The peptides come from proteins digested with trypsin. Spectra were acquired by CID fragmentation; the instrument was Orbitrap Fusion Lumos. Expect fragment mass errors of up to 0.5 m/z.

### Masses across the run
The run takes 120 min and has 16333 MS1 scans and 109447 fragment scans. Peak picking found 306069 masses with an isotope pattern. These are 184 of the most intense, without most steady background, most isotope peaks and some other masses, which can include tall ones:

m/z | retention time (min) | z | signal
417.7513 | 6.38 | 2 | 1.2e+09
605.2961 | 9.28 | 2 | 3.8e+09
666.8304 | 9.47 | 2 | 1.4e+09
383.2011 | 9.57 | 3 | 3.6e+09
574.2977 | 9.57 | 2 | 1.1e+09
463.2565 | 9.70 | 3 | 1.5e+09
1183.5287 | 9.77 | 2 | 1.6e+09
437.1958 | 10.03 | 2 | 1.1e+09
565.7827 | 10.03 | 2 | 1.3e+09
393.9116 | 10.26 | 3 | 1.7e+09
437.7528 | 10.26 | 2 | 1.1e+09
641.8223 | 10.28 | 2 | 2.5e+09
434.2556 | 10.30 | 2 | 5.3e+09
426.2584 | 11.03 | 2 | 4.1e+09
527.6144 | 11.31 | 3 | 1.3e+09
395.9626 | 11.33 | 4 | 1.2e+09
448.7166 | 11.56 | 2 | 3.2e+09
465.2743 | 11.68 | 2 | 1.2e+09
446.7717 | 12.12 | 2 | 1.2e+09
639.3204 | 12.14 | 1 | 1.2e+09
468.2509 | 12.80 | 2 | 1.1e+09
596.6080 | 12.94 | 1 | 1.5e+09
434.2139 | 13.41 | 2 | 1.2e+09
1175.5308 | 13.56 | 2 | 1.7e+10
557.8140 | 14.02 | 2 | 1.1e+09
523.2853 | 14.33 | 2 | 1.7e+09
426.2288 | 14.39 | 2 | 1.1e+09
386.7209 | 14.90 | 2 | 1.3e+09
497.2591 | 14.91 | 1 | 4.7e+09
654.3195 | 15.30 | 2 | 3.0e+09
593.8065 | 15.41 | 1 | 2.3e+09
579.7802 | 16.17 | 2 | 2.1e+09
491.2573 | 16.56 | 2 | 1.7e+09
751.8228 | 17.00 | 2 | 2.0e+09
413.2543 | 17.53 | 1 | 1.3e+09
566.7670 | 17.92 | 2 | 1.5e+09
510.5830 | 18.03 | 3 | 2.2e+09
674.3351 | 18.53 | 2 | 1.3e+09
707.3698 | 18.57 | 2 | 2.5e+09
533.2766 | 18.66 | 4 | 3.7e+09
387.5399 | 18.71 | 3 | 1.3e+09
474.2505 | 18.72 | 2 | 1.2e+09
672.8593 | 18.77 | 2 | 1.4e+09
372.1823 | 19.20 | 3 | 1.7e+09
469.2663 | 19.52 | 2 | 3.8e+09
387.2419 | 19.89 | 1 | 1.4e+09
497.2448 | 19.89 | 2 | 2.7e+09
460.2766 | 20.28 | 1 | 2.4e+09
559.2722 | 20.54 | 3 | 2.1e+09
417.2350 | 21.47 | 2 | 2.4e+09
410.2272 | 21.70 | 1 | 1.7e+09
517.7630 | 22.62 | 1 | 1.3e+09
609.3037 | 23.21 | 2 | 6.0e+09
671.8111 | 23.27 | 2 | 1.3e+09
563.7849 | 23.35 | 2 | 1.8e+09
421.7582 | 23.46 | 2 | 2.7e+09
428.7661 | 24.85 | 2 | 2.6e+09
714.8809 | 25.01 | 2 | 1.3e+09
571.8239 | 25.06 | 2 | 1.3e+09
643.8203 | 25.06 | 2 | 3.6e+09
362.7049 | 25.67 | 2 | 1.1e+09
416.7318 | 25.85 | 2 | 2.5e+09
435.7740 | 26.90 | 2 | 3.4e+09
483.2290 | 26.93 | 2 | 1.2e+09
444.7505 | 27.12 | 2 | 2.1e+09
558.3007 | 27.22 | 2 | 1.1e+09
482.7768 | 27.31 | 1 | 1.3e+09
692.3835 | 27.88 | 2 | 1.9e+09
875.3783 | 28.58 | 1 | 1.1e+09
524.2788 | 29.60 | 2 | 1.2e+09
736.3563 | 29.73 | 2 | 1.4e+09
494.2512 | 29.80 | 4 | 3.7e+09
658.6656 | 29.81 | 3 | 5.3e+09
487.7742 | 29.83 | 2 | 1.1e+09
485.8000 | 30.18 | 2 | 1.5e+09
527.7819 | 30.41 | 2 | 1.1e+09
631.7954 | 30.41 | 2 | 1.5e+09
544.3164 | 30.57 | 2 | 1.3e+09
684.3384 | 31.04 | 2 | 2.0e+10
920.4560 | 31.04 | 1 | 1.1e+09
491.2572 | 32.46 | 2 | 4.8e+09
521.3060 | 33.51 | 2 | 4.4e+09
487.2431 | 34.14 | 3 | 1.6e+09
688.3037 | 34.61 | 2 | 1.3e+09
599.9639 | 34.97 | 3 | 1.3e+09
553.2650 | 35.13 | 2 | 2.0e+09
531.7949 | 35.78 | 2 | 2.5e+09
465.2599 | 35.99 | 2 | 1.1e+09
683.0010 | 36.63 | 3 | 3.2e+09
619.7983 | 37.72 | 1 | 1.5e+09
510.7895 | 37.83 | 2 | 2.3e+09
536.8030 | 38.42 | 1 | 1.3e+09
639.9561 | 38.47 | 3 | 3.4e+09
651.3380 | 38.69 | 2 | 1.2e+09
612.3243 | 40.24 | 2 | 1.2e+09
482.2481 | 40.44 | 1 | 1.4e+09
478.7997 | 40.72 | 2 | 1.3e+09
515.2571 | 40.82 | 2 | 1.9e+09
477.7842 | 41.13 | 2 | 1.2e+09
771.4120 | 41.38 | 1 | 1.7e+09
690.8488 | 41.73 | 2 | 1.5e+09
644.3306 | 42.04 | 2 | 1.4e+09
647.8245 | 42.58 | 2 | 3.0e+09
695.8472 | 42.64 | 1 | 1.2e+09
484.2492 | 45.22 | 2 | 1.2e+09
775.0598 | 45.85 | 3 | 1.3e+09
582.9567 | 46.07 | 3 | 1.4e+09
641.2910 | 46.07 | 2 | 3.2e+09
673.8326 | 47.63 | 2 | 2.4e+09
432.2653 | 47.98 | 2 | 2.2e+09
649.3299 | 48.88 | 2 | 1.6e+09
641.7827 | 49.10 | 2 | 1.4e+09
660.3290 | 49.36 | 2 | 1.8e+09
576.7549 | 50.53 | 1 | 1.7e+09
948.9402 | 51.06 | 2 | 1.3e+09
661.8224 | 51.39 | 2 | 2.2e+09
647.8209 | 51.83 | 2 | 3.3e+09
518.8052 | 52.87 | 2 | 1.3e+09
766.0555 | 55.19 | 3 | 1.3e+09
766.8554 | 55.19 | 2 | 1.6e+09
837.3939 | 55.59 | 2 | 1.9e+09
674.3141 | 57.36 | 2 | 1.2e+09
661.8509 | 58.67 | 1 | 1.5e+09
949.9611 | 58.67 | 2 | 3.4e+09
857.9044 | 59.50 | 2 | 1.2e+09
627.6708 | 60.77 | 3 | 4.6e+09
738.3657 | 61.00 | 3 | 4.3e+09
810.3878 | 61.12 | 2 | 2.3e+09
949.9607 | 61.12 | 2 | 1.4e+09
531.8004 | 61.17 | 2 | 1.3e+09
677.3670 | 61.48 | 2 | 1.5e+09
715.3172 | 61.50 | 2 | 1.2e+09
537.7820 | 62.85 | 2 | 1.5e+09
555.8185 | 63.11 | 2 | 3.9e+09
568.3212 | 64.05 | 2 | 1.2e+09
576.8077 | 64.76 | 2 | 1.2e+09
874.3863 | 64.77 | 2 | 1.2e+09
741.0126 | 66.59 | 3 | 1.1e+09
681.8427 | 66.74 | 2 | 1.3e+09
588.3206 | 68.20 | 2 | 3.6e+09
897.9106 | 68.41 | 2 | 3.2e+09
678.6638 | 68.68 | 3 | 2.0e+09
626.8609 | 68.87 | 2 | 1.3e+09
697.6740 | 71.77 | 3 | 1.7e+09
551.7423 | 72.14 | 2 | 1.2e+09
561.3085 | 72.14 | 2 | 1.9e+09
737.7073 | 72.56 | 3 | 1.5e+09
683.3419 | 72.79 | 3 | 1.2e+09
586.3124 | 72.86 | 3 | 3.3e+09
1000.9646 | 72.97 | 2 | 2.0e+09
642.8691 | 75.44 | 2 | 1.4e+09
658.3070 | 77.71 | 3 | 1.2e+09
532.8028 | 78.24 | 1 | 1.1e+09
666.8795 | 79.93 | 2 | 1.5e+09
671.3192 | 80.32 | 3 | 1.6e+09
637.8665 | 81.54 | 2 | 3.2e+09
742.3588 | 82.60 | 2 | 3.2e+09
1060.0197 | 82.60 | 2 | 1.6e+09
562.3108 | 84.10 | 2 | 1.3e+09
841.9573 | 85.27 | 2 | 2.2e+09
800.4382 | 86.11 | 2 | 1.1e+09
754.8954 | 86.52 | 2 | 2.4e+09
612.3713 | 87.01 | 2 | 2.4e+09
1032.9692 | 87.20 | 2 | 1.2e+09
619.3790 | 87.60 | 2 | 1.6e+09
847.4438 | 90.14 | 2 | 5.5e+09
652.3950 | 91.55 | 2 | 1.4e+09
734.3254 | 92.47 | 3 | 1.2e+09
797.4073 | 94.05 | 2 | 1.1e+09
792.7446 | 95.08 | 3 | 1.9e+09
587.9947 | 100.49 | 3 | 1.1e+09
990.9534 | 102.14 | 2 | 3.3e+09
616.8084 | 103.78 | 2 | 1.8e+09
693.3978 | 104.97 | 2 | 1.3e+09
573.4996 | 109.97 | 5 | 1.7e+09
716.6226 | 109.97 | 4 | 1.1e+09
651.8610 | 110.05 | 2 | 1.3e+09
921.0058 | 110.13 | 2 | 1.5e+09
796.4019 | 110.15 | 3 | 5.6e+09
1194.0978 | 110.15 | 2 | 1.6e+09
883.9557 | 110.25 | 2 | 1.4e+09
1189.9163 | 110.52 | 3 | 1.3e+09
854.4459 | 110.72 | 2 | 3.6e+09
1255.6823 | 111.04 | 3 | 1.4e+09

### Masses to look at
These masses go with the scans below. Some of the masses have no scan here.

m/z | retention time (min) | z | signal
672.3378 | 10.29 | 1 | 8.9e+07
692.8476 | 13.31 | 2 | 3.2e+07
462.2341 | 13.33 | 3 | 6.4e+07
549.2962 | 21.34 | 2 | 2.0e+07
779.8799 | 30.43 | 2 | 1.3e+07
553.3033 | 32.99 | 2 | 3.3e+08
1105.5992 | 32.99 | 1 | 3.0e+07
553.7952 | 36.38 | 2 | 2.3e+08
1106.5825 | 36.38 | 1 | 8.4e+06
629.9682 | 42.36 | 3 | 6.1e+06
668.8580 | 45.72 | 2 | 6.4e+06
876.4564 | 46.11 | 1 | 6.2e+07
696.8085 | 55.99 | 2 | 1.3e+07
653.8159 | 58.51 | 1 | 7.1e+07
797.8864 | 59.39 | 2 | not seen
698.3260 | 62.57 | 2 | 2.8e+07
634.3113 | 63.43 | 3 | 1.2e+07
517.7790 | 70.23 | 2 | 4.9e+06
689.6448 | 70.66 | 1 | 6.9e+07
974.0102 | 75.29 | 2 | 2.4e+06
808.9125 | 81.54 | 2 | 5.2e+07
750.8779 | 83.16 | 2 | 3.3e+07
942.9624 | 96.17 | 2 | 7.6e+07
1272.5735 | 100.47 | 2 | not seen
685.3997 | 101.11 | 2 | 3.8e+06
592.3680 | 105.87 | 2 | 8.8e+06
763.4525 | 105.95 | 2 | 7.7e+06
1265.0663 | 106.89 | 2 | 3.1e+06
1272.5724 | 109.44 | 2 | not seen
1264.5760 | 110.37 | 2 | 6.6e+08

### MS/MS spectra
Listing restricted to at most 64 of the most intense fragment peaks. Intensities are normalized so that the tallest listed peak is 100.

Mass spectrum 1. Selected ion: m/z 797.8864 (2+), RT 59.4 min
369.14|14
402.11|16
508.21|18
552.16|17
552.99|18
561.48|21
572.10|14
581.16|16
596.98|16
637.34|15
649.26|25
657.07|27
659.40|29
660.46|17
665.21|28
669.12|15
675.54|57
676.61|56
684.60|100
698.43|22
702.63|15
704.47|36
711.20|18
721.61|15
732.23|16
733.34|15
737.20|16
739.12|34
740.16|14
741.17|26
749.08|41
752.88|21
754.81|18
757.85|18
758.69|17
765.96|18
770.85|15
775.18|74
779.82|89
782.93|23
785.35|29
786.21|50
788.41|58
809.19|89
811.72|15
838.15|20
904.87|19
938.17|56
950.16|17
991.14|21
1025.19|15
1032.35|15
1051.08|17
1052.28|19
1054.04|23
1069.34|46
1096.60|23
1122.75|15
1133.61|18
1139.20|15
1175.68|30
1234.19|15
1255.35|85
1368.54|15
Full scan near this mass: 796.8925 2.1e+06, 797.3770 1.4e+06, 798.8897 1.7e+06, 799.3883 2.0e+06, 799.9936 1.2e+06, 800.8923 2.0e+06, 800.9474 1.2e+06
Fragment assignments: [(596.98, "y5"), (809.19, "y7"), (938.17, "y8"), (1069.34, "y9"), (1255.35, "y11"), (1368.54, "y12"), (684.60, "y12^2+"), (741.17, "y13^2+"), (657.07, "b6"), (786.21, "b7"), (1052.28, "y9-17"), (508.21, "b5-18"), (369.14, "a4"), (788.41, "precursor-18^2+")]
Matches:
- ILIGEMEPDEGTYK	good, 85%

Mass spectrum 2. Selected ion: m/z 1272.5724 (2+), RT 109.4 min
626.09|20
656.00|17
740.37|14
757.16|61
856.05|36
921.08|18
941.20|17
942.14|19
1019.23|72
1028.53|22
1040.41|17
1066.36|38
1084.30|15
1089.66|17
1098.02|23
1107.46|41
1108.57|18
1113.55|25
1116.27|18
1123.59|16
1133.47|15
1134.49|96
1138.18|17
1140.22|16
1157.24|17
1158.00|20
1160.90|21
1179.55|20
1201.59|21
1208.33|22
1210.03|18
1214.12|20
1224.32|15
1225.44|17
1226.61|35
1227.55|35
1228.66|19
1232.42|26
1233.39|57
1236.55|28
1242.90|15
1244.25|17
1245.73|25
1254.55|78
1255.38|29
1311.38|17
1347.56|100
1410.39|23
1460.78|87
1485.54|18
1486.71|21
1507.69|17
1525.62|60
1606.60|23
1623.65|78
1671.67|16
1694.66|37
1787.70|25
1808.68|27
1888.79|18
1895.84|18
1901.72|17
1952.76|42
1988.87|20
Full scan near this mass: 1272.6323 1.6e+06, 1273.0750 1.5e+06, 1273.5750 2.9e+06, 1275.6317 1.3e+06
Fragment assignments: [(757.16, "y5"), (856.05, "y6"), (1019.23, "y7"), (1134.49, "y8"), (1233.39, "y9"), (1347.56, "y10"), (1460.78, "y11"), (1623.65, "y12"), (1694.66, "y13"), (1808.68, "y14"), (1895.84, "y15"), (1952.76, "y16"), (921.08, "b9"), (1084.30, "b10"), (1311.38, "b12"), (1410.39, "b13"), (1525.62, "b14"), (1787.70, "b16"), (1116.27, "y8-18"), (1606.60, "y12-17"), (1066.36, "b10-18"), (1179.55, "b11-18"), (1507.69, "b14-18"), (1671.67, "b15-17")]
Matches:
- YPTETGSNAYLNVDYVM[+15.9949]NYWK	good, 95%
- YPTETGSNAYLNVDYVMNYW[+15.9949]K	speculative, 5%
Positional isomers that this scan does not fully resolve.

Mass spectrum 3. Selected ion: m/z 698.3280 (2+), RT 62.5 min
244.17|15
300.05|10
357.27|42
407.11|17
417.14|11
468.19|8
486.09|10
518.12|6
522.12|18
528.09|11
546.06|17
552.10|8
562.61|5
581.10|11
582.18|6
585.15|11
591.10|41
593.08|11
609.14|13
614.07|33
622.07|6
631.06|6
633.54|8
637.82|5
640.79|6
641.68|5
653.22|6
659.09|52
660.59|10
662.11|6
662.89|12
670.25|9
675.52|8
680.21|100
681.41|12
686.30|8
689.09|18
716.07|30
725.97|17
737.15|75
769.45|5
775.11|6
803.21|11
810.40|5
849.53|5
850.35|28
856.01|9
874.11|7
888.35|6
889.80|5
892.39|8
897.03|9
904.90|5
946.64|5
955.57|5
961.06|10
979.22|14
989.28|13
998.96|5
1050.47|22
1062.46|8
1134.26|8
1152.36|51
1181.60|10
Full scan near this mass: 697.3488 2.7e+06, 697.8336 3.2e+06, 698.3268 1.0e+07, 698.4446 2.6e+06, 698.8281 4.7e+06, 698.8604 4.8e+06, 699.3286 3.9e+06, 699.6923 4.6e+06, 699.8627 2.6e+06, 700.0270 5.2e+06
Fragment assignments: [(244.17, "y2"), (407.11, "y3"), (522.12, "y4"), (593.08, "y5"), (680.21, "y6"), (737.15, "y7"), (850.35, "y8"), (979.22, "y9"), (1050.47, "y10"), (1181.60, "y11"), (591.10, "y11^2+"), (640.79, "y12^2+"), (417.14, "b4"), (546.06, "b5"), (659.09, "b6"), (716.07, "b7"), (803.21, "b8"), (874.11, "b9"), (989.28, "b10"), (1152.36, "b11"), (662.11, "y6-18"), (528.09, "b5-18"), (1134.26, "b11-18"), (518.12, "a5"), (689.09, "precursor-18^2+")]
Matches:
- DVMAELGSADYPK	firm, 99%

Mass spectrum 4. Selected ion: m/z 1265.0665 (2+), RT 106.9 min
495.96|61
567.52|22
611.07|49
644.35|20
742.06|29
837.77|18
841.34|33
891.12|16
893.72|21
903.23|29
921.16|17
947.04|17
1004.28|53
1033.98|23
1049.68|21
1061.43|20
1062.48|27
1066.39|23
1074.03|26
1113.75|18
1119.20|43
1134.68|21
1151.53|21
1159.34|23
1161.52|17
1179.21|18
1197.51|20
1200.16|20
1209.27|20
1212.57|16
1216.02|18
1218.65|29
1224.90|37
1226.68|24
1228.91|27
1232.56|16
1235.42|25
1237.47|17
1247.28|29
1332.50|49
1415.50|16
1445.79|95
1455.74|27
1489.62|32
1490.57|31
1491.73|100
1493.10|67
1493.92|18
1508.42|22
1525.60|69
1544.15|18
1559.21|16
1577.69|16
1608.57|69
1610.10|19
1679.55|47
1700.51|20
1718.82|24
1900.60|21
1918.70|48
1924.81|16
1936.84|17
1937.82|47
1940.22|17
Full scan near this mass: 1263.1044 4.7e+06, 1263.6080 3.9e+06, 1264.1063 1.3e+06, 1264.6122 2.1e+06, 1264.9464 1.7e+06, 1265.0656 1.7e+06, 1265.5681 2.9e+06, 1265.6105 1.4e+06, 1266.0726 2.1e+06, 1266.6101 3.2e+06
Against scan 2, this peptide measures about 15.01 Da lighter. Shared peaks include that scan's b9 and b14. Shifted by that mass: scan 2's y5 to 742.06, y6 to 841.34, y7 to 1004.28, y8 to 1119.20, y10 to 1332.50.
Fragment assignments: [(495.96, "y3"), (611.07, "y4"), (742.06, "y5"), (841.34, "y6"), (1004.28, "y7"), (1119.20, "y8"), (1332.50, "y10"), (1445.79, "y11"), (1608.57, "y12"), (1679.55, "y13"), (1937.82, "y16"), (921.16, "b9"), (1197.51, "b11"), (1525.60, "b14"), (1918.70, "b17"), (903.23, "b9-18"), (1066.39, "b10-18"), (1508.42, "b14-17"), (1900.60, "b17-18")]
Matches:
- YPTETGSNAYLNVDYVMN[+0.9840]YWK	good, 90%

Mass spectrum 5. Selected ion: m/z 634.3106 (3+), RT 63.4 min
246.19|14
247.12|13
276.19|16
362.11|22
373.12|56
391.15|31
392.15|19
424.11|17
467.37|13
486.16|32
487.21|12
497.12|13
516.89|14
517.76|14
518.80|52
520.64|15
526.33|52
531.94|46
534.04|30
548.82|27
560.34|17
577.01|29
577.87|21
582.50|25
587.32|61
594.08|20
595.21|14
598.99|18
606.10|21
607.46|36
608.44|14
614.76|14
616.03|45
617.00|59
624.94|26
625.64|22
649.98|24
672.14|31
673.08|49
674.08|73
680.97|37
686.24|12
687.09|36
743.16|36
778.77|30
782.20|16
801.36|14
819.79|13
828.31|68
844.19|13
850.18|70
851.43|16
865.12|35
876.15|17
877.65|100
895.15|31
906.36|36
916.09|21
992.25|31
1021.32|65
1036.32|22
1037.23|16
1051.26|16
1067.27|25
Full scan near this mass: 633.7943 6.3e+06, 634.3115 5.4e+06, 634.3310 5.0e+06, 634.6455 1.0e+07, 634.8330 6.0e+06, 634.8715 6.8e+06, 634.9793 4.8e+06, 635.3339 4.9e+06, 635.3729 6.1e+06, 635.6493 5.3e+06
Fragment assignments: [(246.19, "y2"), (687.09, "y6"), (850.18, "y7"), (1036.32, "y8"), (518.80, "y8^2+"), (582.50, "y9^2+"), (373.12, "b3"), (649.98, "b5"), (865.12, "b7"), (1051.26, "b8"), (526.33, "b8^2+"), (607.46, "b9^2+"), (778.77, "b12^2+"), (828.31, "b13^2+"), (877.65, "b14^2+"), (424.11, "b7-18^2+"), (1037.23, "y8 13C")]
Matches:
- RSENYSQWYNDLVVK	firm, 99%

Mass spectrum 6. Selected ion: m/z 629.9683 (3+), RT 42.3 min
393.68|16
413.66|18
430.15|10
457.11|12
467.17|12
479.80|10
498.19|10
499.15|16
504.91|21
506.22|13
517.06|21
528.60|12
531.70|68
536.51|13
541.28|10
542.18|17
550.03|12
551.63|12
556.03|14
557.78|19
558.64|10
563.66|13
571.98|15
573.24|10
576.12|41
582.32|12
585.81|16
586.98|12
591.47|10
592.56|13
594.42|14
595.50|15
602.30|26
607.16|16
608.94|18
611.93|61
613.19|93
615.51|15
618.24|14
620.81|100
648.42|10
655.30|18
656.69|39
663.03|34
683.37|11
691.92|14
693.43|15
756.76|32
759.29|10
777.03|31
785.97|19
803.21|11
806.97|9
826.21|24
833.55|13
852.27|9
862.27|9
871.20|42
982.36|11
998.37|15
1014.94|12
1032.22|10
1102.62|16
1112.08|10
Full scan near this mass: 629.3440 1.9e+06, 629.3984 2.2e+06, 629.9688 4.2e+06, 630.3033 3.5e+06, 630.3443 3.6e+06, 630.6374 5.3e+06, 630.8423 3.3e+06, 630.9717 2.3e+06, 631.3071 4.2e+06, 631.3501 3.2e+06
Fragment assignments: [(504.91, "y5"), (576.12, "y6"), (663.03, "y7"), (826.21, "y8"), (413.66, "y8^2+"), (551.63, "y10^2+"), (542.18, "b5"), (655.30, "b6"), (393.68, "b7^2+"), (467.17, "b8^2+"), (531.70, "b9^2+"), (613.19, "b10^2+"), (656.69, "b11^2+"), (756.76, "b13^2+"), (871.20, "b16^2+")]
Matches:
- RAGEQLMFEYSAETGAK	firm, 99%

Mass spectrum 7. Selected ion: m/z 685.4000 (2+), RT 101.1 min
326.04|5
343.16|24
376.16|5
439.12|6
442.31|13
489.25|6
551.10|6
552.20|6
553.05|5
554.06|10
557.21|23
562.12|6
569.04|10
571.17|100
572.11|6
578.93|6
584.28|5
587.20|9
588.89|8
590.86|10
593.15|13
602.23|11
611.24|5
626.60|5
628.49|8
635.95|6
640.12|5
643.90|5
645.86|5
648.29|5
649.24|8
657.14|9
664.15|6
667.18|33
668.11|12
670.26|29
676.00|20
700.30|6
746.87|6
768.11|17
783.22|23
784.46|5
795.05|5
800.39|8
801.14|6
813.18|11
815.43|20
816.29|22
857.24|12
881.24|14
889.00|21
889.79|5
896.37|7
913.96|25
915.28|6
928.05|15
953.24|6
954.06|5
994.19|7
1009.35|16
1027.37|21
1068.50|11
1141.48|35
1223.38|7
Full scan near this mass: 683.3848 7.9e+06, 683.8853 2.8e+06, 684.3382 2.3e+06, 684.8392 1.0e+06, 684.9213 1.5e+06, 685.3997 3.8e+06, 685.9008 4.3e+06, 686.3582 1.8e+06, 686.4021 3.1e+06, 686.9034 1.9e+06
Fragment assignments: [(343.16, "y3"), (442.31, "y4"), (557.21, "y5"), (670.26, "y6"), (783.22, "y7"), (896.37, "y8"), (1068.50, "y10"), (587.20, "b6"), (700.30, "b7"), (813.18, "b8"), (1027.37, "b10"), (1223.38, "b12"), (326.04, "y3-17"), (569.04, "b6-18"), (1009.35, "b10-18")]
Matches:
- STIDGLILDVPVK	firm, 99%

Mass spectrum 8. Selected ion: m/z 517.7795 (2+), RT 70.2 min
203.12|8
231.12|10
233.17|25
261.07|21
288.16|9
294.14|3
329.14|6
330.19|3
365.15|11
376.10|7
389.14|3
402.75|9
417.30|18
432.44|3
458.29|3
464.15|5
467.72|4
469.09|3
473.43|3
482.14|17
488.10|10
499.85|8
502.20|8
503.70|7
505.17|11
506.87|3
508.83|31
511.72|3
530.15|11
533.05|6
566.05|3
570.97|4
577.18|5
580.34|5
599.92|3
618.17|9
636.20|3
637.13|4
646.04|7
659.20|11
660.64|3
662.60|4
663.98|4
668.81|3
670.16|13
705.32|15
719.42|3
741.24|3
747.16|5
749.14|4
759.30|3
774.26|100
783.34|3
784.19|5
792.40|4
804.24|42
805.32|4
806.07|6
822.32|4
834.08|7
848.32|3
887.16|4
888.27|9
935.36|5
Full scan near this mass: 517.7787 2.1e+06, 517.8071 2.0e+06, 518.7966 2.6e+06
Fragment assignments: [(288.16, "y2"), (417.30, "y3"), (530.15, "y4"), (659.20, "y5"), (774.26, "y6"), (261.07, "b2"), (376.10, "b3"), (505.17, "b4"), (618.17, "b5"), (747.16, "b6"), (233.17, "a2"), (508.83, "precursor-18^2+")]
Matches:
- FLDELELR	firm, 99%

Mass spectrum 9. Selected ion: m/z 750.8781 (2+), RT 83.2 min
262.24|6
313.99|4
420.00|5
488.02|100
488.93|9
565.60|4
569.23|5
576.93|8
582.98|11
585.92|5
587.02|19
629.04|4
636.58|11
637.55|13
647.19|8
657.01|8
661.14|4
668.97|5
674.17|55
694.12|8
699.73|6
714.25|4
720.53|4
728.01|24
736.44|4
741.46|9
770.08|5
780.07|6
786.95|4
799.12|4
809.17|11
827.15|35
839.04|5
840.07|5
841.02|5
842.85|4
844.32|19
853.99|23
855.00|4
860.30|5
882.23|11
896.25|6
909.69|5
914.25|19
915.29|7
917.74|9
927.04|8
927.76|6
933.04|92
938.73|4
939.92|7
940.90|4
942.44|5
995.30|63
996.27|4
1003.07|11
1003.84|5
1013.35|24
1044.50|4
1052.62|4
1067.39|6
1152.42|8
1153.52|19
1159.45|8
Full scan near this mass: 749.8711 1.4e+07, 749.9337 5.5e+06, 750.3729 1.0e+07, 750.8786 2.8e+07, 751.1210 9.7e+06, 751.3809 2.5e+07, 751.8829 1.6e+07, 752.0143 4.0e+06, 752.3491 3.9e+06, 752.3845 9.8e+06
Fragment assignments: [(488.02, "y4"), (587.02, "y5"), (674.17, "y6"), (844.32, "y8"), (1159.45, "y11"), (636.58, "y12^2+"), (657.01, "b6"), (714.25, "b7"), (827.15, "b8"), (914.25, "b9"), (1013.35, "b10"), (809.17, "b8-18"), (896.25, "b9-18"), (995.30, "b10-18"), (313.99, "a3"), (629.04, "a6"), (741.46, "precursor-18^2+"), (488.93, "y4 13C"), (996.27, "b10-18 13C")]
Matches:
- DLLDEAGISVPESR	firm, 99%

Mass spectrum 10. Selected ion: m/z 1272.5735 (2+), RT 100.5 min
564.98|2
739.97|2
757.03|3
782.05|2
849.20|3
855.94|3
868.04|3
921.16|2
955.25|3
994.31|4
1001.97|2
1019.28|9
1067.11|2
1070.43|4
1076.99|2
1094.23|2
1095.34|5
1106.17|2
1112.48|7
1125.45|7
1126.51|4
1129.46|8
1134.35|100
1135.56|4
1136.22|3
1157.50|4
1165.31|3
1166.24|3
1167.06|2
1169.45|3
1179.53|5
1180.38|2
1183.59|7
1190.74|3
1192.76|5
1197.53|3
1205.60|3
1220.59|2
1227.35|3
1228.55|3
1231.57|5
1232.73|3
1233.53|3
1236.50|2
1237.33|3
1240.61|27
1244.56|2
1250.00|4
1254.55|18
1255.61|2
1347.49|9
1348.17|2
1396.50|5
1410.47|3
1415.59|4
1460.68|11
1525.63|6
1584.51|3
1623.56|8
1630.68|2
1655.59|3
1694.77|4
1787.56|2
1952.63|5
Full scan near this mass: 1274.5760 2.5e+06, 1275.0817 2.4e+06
Same precursor as scan 2, but 9 min earlier. Recurring here: scan 2's y7, y8, y9, y10, y11, y12, y13 and y16.
Fragment assignments: [(757.03, "y5"), (1019.28, "y7"), (1134.35, "y8"), (1233.53, "y9"), (1347.49, "y10"), (1460.68, "y11"), (1623.56, "y12"), (1694.77, "y13"), (1952.63, "y16"), (921.16, "b9"), (1197.53, "b11"), (1410.47, "b13"), (1525.63, "b14"), (1787.56, "b16"), (1179.53, "b11-18"), (1169.45, "a11")]
Matches:
- YPTETGSNAYLNVDYVM[+15.9949]NYWK	firm, 98%

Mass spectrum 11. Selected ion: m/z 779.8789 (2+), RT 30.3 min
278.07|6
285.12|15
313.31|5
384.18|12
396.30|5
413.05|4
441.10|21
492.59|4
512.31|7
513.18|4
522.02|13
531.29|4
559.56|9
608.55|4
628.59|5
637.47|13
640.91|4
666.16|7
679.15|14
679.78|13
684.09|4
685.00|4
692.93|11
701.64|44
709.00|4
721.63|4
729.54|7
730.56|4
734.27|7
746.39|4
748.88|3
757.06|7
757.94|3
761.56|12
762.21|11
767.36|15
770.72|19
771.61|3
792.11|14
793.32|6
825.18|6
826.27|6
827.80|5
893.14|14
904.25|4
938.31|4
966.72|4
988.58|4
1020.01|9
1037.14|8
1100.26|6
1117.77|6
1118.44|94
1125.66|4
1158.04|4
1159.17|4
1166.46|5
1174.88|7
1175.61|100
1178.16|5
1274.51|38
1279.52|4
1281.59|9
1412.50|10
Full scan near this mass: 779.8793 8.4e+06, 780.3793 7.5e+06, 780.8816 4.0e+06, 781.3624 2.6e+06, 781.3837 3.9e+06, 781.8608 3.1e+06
Fragment assignments: [(278.07, "y2"), (522.02, "y4"), (792.11, "y7"), (893.14, "y8"), (1118.44, "y10"), (559.56, "y10^2+"), (1175.61, "y11"), (1274.51, "y12"), (701.64, "y13^2+"), (285.12, "b3"), (384.18, "b4"), (441.10, "b5"), (666.16, "b7"), (767.36, "b8"), (938.31, "b10"), (1166.46, "b12"), (1281.59, "b13"), (1412.50, "b14"), (692.93, "y13-18^2+"), (413.05, "a5"), (770.72, "precursor-18^2+")]
Matches:
- GVQVGPQTGNVEDMK	firm, 99%

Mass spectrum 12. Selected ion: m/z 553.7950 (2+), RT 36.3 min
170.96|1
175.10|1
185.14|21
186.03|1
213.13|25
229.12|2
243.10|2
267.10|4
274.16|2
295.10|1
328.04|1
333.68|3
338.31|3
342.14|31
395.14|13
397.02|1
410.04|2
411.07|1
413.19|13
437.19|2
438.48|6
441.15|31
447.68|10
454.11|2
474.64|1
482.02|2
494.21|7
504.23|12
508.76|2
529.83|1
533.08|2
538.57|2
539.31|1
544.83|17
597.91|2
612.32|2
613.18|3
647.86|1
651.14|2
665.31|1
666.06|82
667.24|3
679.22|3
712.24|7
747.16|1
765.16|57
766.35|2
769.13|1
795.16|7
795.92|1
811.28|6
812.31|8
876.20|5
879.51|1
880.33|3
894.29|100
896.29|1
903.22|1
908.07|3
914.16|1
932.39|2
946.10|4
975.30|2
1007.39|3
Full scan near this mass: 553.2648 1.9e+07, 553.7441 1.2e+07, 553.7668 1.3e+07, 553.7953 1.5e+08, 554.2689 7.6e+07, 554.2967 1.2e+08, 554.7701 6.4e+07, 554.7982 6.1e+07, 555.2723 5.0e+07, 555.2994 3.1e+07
Fragment assignments: [(395.14, "y3"), (494.21, "y4"), (666.06, "y6"), (333.68, "y6^2+"), (765.16, "y7"), (894.29, "y8"), (447.68, "y8^2+"), (1007.39, "y9"), (504.23, "y9^2+"), (213.13, "b2"), (342.14, "b3"), (441.15, "b4"), (613.18, "b6"), (712.24, "b7"), (185.14, "a2"), (413.19, "a4"), (544.83, "precursor-18^2+"), (667.24, "y6 13C"), (766.35, "y7 13C")]
Matches:
- VLEVN[+0.9840]GVGYR	firm, 98%

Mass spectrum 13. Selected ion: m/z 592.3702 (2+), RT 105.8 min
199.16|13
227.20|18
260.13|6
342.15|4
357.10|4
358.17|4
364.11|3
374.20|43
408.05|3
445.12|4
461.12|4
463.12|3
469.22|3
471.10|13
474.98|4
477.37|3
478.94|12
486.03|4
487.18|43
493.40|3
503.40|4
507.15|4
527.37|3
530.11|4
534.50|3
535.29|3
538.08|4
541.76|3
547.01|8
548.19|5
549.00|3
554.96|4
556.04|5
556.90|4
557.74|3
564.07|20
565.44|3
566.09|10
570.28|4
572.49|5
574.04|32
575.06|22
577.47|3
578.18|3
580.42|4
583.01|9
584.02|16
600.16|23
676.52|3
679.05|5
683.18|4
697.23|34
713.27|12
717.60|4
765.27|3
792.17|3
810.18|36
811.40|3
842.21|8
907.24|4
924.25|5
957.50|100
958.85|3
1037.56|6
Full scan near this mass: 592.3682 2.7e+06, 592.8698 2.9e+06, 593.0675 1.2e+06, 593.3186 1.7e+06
Fragment assignments: [(260.13, "y2"), (374.20, "y3"), (487.18, "y4"), (600.16, "y5"), (713.27, "y6"), (842.21, "y7"), (957.50, "y8"), (478.94, "y8^2+"), (227.20, "b2"), (342.15, "b3"), (471.10, "b4"), (697.23, "b6"), (810.18, "b7"), (924.25, "b8"), (1037.56, "b9"), (469.22, "y4-18"), (566.09, "b5-18"), (199.16, "a2"), (583.01, "precursor-18^2+")]
Matches:
- LIDELLLNLK	firm, 99%

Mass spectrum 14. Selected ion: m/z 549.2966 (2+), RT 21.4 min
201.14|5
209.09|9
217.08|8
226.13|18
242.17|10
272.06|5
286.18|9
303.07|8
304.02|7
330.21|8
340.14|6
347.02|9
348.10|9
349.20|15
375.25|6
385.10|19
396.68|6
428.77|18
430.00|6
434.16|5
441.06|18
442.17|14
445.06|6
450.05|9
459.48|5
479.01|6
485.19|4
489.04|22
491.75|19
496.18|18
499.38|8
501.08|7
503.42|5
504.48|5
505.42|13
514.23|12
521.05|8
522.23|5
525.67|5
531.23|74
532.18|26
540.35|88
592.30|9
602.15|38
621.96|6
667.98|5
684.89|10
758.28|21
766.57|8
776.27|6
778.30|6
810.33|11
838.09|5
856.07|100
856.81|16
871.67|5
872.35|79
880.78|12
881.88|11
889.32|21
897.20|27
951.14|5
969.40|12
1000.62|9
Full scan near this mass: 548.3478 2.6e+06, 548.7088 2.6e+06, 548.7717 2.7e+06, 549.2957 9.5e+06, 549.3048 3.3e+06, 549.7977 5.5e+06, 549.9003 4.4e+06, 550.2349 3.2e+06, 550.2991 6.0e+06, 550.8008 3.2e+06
Fragment assignments: [(303.07, "y2"), (489.04, "y3"), (602.15, "y4"), (758.28, "y6"), (872.35, "y7"), (1000.62, "y8"), (226.13, "b2"), (340.14, "b3"), (496.18, "b5"), (209.09, "b2-17"), (479.01, "b5-17"), (592.30, "b6-17"), (778.30, "b7-17"), (540.35, "precursor-18^2+")]
Matches:
- PQNGVLWQR	firm, 99%

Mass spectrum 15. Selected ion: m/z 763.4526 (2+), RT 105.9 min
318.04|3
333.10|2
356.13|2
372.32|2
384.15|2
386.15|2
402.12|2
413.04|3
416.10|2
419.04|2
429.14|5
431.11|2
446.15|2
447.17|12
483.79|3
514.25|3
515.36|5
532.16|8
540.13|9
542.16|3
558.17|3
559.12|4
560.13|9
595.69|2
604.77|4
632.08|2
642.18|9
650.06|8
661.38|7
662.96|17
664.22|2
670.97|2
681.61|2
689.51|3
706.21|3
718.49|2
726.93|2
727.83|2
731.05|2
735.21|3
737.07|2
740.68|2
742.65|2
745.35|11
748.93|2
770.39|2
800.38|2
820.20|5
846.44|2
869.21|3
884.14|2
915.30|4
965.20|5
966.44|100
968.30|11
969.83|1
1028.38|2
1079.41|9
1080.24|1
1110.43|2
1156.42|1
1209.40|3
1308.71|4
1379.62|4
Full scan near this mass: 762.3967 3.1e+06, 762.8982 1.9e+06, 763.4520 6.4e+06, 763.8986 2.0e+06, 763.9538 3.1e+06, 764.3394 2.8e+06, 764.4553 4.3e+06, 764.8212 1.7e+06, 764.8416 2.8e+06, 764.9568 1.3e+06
Fragment assignments: [(416.10, "y4"), (642.18, "y6"), (770.39, "y7"), (966.44, "y9"), (483.79, "y9^2+"), (1079.41, "y10"), (540.13, "y10^2+"), (604.77, "y11^2+"), (661.38, "y12^2+"), (318.04, "b3"), (447.17, "b4"), (560.13, "b5"), (1110.43, "b10"), (1209.40, "b11"), (1308.71, "b12"), (1379.62, "b13"), (429.14, "b4-18"), (542.16, "b5-18"), (419.04, "a4"), (532.16, "a5"), (1080.24, "y10 13C")]
Matches:
- FGIEIPVKPEVVAK	firm, 99%

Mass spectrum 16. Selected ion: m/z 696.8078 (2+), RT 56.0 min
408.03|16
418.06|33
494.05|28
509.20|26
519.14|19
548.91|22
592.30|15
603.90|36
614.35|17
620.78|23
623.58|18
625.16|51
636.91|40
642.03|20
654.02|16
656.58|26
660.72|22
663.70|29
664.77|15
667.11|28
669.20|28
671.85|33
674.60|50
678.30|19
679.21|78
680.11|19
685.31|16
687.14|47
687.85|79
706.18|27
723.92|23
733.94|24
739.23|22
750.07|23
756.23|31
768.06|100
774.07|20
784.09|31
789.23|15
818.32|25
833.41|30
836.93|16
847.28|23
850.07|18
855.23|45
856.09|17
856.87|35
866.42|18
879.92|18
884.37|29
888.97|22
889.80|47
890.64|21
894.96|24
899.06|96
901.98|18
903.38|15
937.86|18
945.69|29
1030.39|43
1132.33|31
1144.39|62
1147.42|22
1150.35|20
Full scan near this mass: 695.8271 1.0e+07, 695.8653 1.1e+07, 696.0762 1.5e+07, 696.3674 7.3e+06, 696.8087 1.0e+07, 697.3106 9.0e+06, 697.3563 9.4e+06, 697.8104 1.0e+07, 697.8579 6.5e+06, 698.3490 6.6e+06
Fragment assignments: [(408.03, "y3"), (509.20, "y4"), (768.06, "y6"), (1030.39, "y8"), (1144.39, "y9"), (494.05, "b4"), (625.16, "b5"), (756.23, "b6"), (884.37, "b7"), (1132.33, "b9"), (739.23, "b6-17"), (687.85, "precursor-18^2+")]
Matches:
- FTNMMMQTFNK	firm, 99%

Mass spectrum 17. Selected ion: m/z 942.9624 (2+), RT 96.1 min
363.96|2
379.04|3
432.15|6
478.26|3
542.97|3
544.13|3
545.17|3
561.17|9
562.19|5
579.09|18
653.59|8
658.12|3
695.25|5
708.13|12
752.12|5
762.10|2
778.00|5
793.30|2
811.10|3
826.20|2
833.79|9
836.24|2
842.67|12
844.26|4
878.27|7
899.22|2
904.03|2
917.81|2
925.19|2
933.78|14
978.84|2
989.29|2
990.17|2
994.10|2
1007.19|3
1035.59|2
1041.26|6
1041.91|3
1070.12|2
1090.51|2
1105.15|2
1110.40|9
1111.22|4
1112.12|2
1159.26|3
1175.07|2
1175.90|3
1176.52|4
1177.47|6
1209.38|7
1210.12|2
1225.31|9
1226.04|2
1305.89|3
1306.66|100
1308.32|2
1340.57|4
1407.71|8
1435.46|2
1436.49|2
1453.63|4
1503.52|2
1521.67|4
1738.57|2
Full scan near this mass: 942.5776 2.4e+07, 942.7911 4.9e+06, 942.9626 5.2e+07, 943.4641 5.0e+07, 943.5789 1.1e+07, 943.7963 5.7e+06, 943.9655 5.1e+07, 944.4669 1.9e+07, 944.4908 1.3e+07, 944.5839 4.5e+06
Fragment assignments: [(432.15, "y3"), (545.17, "y4"), (708.13, "y5"), (878.27, "y7"), (1041.26, "y8"), (1209.38, "y10"), (1306.66, "y11"), (653.59, "y11^2+"), (1407.71, "y12"), (1521.67, "y13"), (842.67, "y14^2+"), (478.26, "b4"), (579.09, "b5"), (844.26, "b8"), (1007.19, "b9"), (1177.47, "b11"), (1340.57, "b12"), (1453.63, "b13"), (1503.52, "y13-18"), (833.79, "y14-18^2+"), (561.17, "b5-18"), (658.12, "b6-18"), (1435.46, "b13-18"), (933.78, "precursor-18^2+")]
Matches:
- SLYNTPPAYGIYIC[+125.0477]GK	firm, 99%

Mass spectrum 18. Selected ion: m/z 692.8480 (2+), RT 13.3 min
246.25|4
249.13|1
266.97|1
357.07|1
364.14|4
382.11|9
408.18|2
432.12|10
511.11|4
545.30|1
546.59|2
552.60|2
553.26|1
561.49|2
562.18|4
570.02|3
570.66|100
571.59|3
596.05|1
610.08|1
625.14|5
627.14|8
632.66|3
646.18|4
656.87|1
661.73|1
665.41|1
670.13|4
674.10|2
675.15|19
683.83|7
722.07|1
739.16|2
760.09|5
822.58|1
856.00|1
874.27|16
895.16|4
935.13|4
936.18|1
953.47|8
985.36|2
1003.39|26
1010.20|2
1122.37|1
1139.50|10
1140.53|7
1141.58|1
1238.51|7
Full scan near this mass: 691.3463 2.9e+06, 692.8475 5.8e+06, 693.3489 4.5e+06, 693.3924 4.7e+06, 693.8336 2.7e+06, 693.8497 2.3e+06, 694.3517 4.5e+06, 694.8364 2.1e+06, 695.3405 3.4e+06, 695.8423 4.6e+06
Fragment assignments: [(246.25, "y2"), (432.12, "y4"), (646.18, "y6"), (874.27, "y8"), (1003.39, "y9"), (570.66, "y10^2+"), (627.14, "y11^2+"), (382.11, "b3"), (511.11, "b4"), (625.14, "b5"), (739.16, "b6"), (953.47, "b8"), (1010.20, "b9"), (1139.50, "b10"), (1238.51, "b11"), (364.14, "b3-18"), (683.83, "precursor-18^2+")]
Matches:
- MLHENNTIGEVK	firm, 99%

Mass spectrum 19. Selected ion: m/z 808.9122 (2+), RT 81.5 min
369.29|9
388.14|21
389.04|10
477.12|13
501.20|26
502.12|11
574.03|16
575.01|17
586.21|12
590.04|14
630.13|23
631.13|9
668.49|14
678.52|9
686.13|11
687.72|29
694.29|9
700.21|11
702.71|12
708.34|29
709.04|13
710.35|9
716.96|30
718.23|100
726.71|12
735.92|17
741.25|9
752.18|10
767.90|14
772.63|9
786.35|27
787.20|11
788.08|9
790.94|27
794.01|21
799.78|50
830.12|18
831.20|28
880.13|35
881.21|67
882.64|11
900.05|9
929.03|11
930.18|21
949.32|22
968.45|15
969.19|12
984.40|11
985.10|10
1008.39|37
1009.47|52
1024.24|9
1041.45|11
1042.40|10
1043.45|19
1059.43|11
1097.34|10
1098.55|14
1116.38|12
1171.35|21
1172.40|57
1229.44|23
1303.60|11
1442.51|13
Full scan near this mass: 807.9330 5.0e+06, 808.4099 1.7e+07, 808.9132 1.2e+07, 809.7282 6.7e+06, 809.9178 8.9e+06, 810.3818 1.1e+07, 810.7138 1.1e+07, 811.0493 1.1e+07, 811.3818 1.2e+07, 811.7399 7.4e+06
Fragment assignments: [(388.14, "y3"), (501.20, "y4"), (630.13, "y5"), (716.96, "y6"), (880.13, "y7"), (1008.39, "y8"), (1171.35, "y9"), (586.21, "y9^2+"), (708.34, "y11^2+"), (700.21, "y6-17"), (590.04, "b5-18"), (718.23, "b6-18"), (881.21, "b7-18"), (969.19, "b8-17"), (1097.34, "b9-18"), (502.12, "y4 13C"), (631.13, "y5 13C")]
Matches:
- LSLMYQYSELNVR with an M+1 precursor	firm, 98%

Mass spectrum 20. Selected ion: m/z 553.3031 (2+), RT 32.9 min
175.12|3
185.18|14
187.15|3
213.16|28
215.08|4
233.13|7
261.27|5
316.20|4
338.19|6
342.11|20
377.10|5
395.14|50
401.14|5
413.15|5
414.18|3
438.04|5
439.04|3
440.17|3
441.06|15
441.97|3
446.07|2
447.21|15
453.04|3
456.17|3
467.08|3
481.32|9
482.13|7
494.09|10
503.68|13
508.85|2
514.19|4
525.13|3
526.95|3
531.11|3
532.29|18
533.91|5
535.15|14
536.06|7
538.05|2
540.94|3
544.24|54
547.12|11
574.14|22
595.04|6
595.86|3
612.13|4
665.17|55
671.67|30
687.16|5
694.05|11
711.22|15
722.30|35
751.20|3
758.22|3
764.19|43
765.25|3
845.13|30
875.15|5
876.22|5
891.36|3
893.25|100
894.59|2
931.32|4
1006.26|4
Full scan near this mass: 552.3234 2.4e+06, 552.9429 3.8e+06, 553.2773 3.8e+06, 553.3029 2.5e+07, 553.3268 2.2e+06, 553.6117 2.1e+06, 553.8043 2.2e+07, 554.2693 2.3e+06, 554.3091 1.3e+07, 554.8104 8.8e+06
Compared with scan 12, the neutral mass is about 0.98 Da lighter. The peaks in common include that scan's b2, b3, b4, y3, y4 and y8^2+.
Fragment assignments: [(395.14, "y3"), (494.09, "y4"), (665.17, "y6"), (764.19, "y7"), (893.25, "y8"), (447.21, "y8^2+"), (503.68, "y9^2+"), (213.16, "b2"), (342.11, "b3"), (441.06, "b4"), (612.13, "b6"), (711.22, "b7"), (931.32, "b9"), (377.10, "y3-18"), (876.22, "y8-17"), (538.05, "b5-17"), (751.20, "b8-17"), (413.15, "a4"), (544.24, "precursor-18^2+"), (441.97, "b4 13C"), (765.25, "y7 13C")]
Matches:
- VLEVNGVGYR	firm, 99%

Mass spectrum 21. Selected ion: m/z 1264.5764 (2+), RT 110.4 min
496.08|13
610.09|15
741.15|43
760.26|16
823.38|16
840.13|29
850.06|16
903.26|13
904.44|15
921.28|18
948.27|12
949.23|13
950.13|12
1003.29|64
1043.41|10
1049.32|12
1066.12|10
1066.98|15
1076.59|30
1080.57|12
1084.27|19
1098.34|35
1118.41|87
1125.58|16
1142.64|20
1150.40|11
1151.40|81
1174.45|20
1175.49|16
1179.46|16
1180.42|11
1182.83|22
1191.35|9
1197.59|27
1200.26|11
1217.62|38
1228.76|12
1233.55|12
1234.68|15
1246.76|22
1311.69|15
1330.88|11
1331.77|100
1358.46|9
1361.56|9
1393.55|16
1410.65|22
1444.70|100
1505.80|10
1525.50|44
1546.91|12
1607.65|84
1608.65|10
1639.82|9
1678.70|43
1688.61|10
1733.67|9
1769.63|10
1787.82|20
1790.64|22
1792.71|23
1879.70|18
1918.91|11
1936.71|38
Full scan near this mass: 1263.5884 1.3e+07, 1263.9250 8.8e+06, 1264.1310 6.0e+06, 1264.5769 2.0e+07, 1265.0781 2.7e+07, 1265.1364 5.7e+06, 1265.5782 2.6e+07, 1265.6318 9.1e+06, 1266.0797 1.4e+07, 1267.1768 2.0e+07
Against scan 4, this peptide measures about 0.98 Da lighter. Recurring here: that scan's b9, b11, b14 and y3.
Fragment assignments: [(496.08, "y3"), (610.09, "y4"), (741.15, "y5"), (1003.29, "y7"), (1118.41, "y8"), (1217.62, "y9"), (1331.77, "y10"), (1444.70, "y11"), (1607.65, "y12"), (1678.70, "y13"), (1792.71, "y14"), (1879.70, "y15"), (1936.71, "y16"), (850.06, "b8"), (921.28, "b9"), (1084.27, "b10"), (1197.59, "b11"), (1311.69, "b12"), (1410.65, "b13"), (1525.50, "b14"), (1688.61, "b15"), (1787.82, "b16"), (903.26, "b9-18"), (904.44, "b9-17"), (1179.46, "b11-18"), (1393.55, "b13-17"), (1769.63, "b16-18"), (840.13, "y6 or y13^2+"), (1918.91, "b17 or y16-18"), (1608.65, "y12 13C")]
Matches:
- YPTETGSNAYLNVDYVMNYWK	firm, 99%

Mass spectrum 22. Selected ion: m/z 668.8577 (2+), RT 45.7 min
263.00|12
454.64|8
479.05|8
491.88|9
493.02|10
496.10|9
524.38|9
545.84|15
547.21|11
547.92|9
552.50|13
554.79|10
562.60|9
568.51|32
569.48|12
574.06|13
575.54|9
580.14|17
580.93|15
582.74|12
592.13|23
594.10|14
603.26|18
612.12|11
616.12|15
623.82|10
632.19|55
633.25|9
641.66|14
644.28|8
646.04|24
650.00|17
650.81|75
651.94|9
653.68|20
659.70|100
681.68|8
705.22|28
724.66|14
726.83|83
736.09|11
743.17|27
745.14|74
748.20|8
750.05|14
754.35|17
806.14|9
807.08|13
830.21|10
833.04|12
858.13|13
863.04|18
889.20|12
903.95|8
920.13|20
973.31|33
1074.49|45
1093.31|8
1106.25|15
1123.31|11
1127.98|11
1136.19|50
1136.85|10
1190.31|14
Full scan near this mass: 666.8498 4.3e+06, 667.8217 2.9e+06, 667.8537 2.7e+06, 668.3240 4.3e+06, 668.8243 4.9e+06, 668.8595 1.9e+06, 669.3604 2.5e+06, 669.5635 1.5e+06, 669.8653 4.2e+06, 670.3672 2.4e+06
Fragment assignments: [(632.19, "y6"), (745.14, "y7"), (973.31, "y9"), (1074.49, "y10"), (263.00, "b2"), (479.05, "b4"), (592.13, "b5"), (705.22, "b6"), (1190.31, "b11"), (574.06, "b5-18"), (659.70, "precursor-18^2+"), (633.25, "y6 13C")]
Matches:
- YVTDIIGQNSVK	firm, 99%

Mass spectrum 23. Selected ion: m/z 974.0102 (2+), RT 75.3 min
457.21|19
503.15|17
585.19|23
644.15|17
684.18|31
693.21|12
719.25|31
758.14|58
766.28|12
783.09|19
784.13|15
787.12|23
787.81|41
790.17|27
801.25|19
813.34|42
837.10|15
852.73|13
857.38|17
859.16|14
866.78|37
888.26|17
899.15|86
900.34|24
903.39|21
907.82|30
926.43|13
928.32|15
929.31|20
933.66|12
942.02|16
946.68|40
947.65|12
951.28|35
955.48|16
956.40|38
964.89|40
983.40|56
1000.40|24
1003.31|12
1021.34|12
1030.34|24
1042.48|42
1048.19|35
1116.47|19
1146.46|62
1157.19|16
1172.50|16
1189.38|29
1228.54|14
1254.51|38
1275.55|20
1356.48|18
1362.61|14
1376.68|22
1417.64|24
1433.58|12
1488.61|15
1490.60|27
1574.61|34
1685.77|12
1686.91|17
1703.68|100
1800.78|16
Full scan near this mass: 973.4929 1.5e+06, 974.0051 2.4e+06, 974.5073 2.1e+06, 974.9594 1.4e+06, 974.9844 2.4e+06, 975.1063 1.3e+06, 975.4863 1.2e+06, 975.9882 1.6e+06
Fragment assignments: [(585.19, "y5"), (684.18, "y6"), (813.34, "y7"), (926.43, "y8"), (983.40, "y9"), (1146.46, "y10"), (1275.55, "y11"), (1376.68, "y12"), (866.78, "y15^2+"), (801.25, "b7"), (1021.34, "b9"), (1362.61, "b12"), (1703.68, "b15"), (1800.78, "b16"), (1003.31, "b9-18"), (1116.47, "b10-18"), (1685.77, "b15-18"), (644.15, "a6"), (457.21, "y4 or b4"), (1490.60, "y13 or b13"), (964.89, "precursor-18^2+")]
Matches:
- TILENTEYGLEVQNVPK	firm, 99%

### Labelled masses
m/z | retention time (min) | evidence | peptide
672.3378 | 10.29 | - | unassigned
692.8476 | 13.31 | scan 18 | MLHENNTIGEVK
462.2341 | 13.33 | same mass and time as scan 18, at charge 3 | MLHENNTIGEVK
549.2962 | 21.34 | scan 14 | PQNGVLWQR
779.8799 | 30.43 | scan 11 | GVQVGPQTGNVEDMK
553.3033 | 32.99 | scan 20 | VLEVNGVGYR
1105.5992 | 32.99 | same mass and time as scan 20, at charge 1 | VLEVNGVGYR
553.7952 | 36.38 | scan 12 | VLEVN[+0.9840]GVGYR
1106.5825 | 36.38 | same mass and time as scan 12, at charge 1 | VLEVN[+0.9840]GVGYR
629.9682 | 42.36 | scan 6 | RAGEQLMFEYSAETGAK
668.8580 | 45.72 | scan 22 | YVTDIIGQNSVK
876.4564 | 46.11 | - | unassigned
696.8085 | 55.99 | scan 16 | FTNMMMQTFNK
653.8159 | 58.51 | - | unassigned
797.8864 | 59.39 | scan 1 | ILIGEMEPDEGTYK
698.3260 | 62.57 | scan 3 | DVMAELGSADYPK
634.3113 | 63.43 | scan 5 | RSENYSQWYNDLVVK
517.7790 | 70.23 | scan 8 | FLDELELR
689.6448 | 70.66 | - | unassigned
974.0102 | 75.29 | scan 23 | TILENTEYGLEVQNVPK
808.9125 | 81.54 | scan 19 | LSLMYQYSELNVR with an M+1 precursor
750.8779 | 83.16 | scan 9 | DLLDEAGISVPESR
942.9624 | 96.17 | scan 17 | SLYNTPPAYGIYIC[+125.0477]GK
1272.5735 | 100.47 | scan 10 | YPTETGSNAYLNVDYVM[+15.9949]NYWK
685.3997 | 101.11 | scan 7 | STIDGLILDVPVK
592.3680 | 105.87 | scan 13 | LIDELLLNLK
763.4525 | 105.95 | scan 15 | FGIEIPVKPEVVAK
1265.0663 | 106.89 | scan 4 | YPTETGSNAYLNVDYVMN[+0.9840]YWK
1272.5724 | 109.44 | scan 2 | YPTETGSNAYLNVDYVM[+15.9949]NYWK (site uncertain)
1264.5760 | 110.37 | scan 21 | YPTETGSNAYLNVDYVMNYWK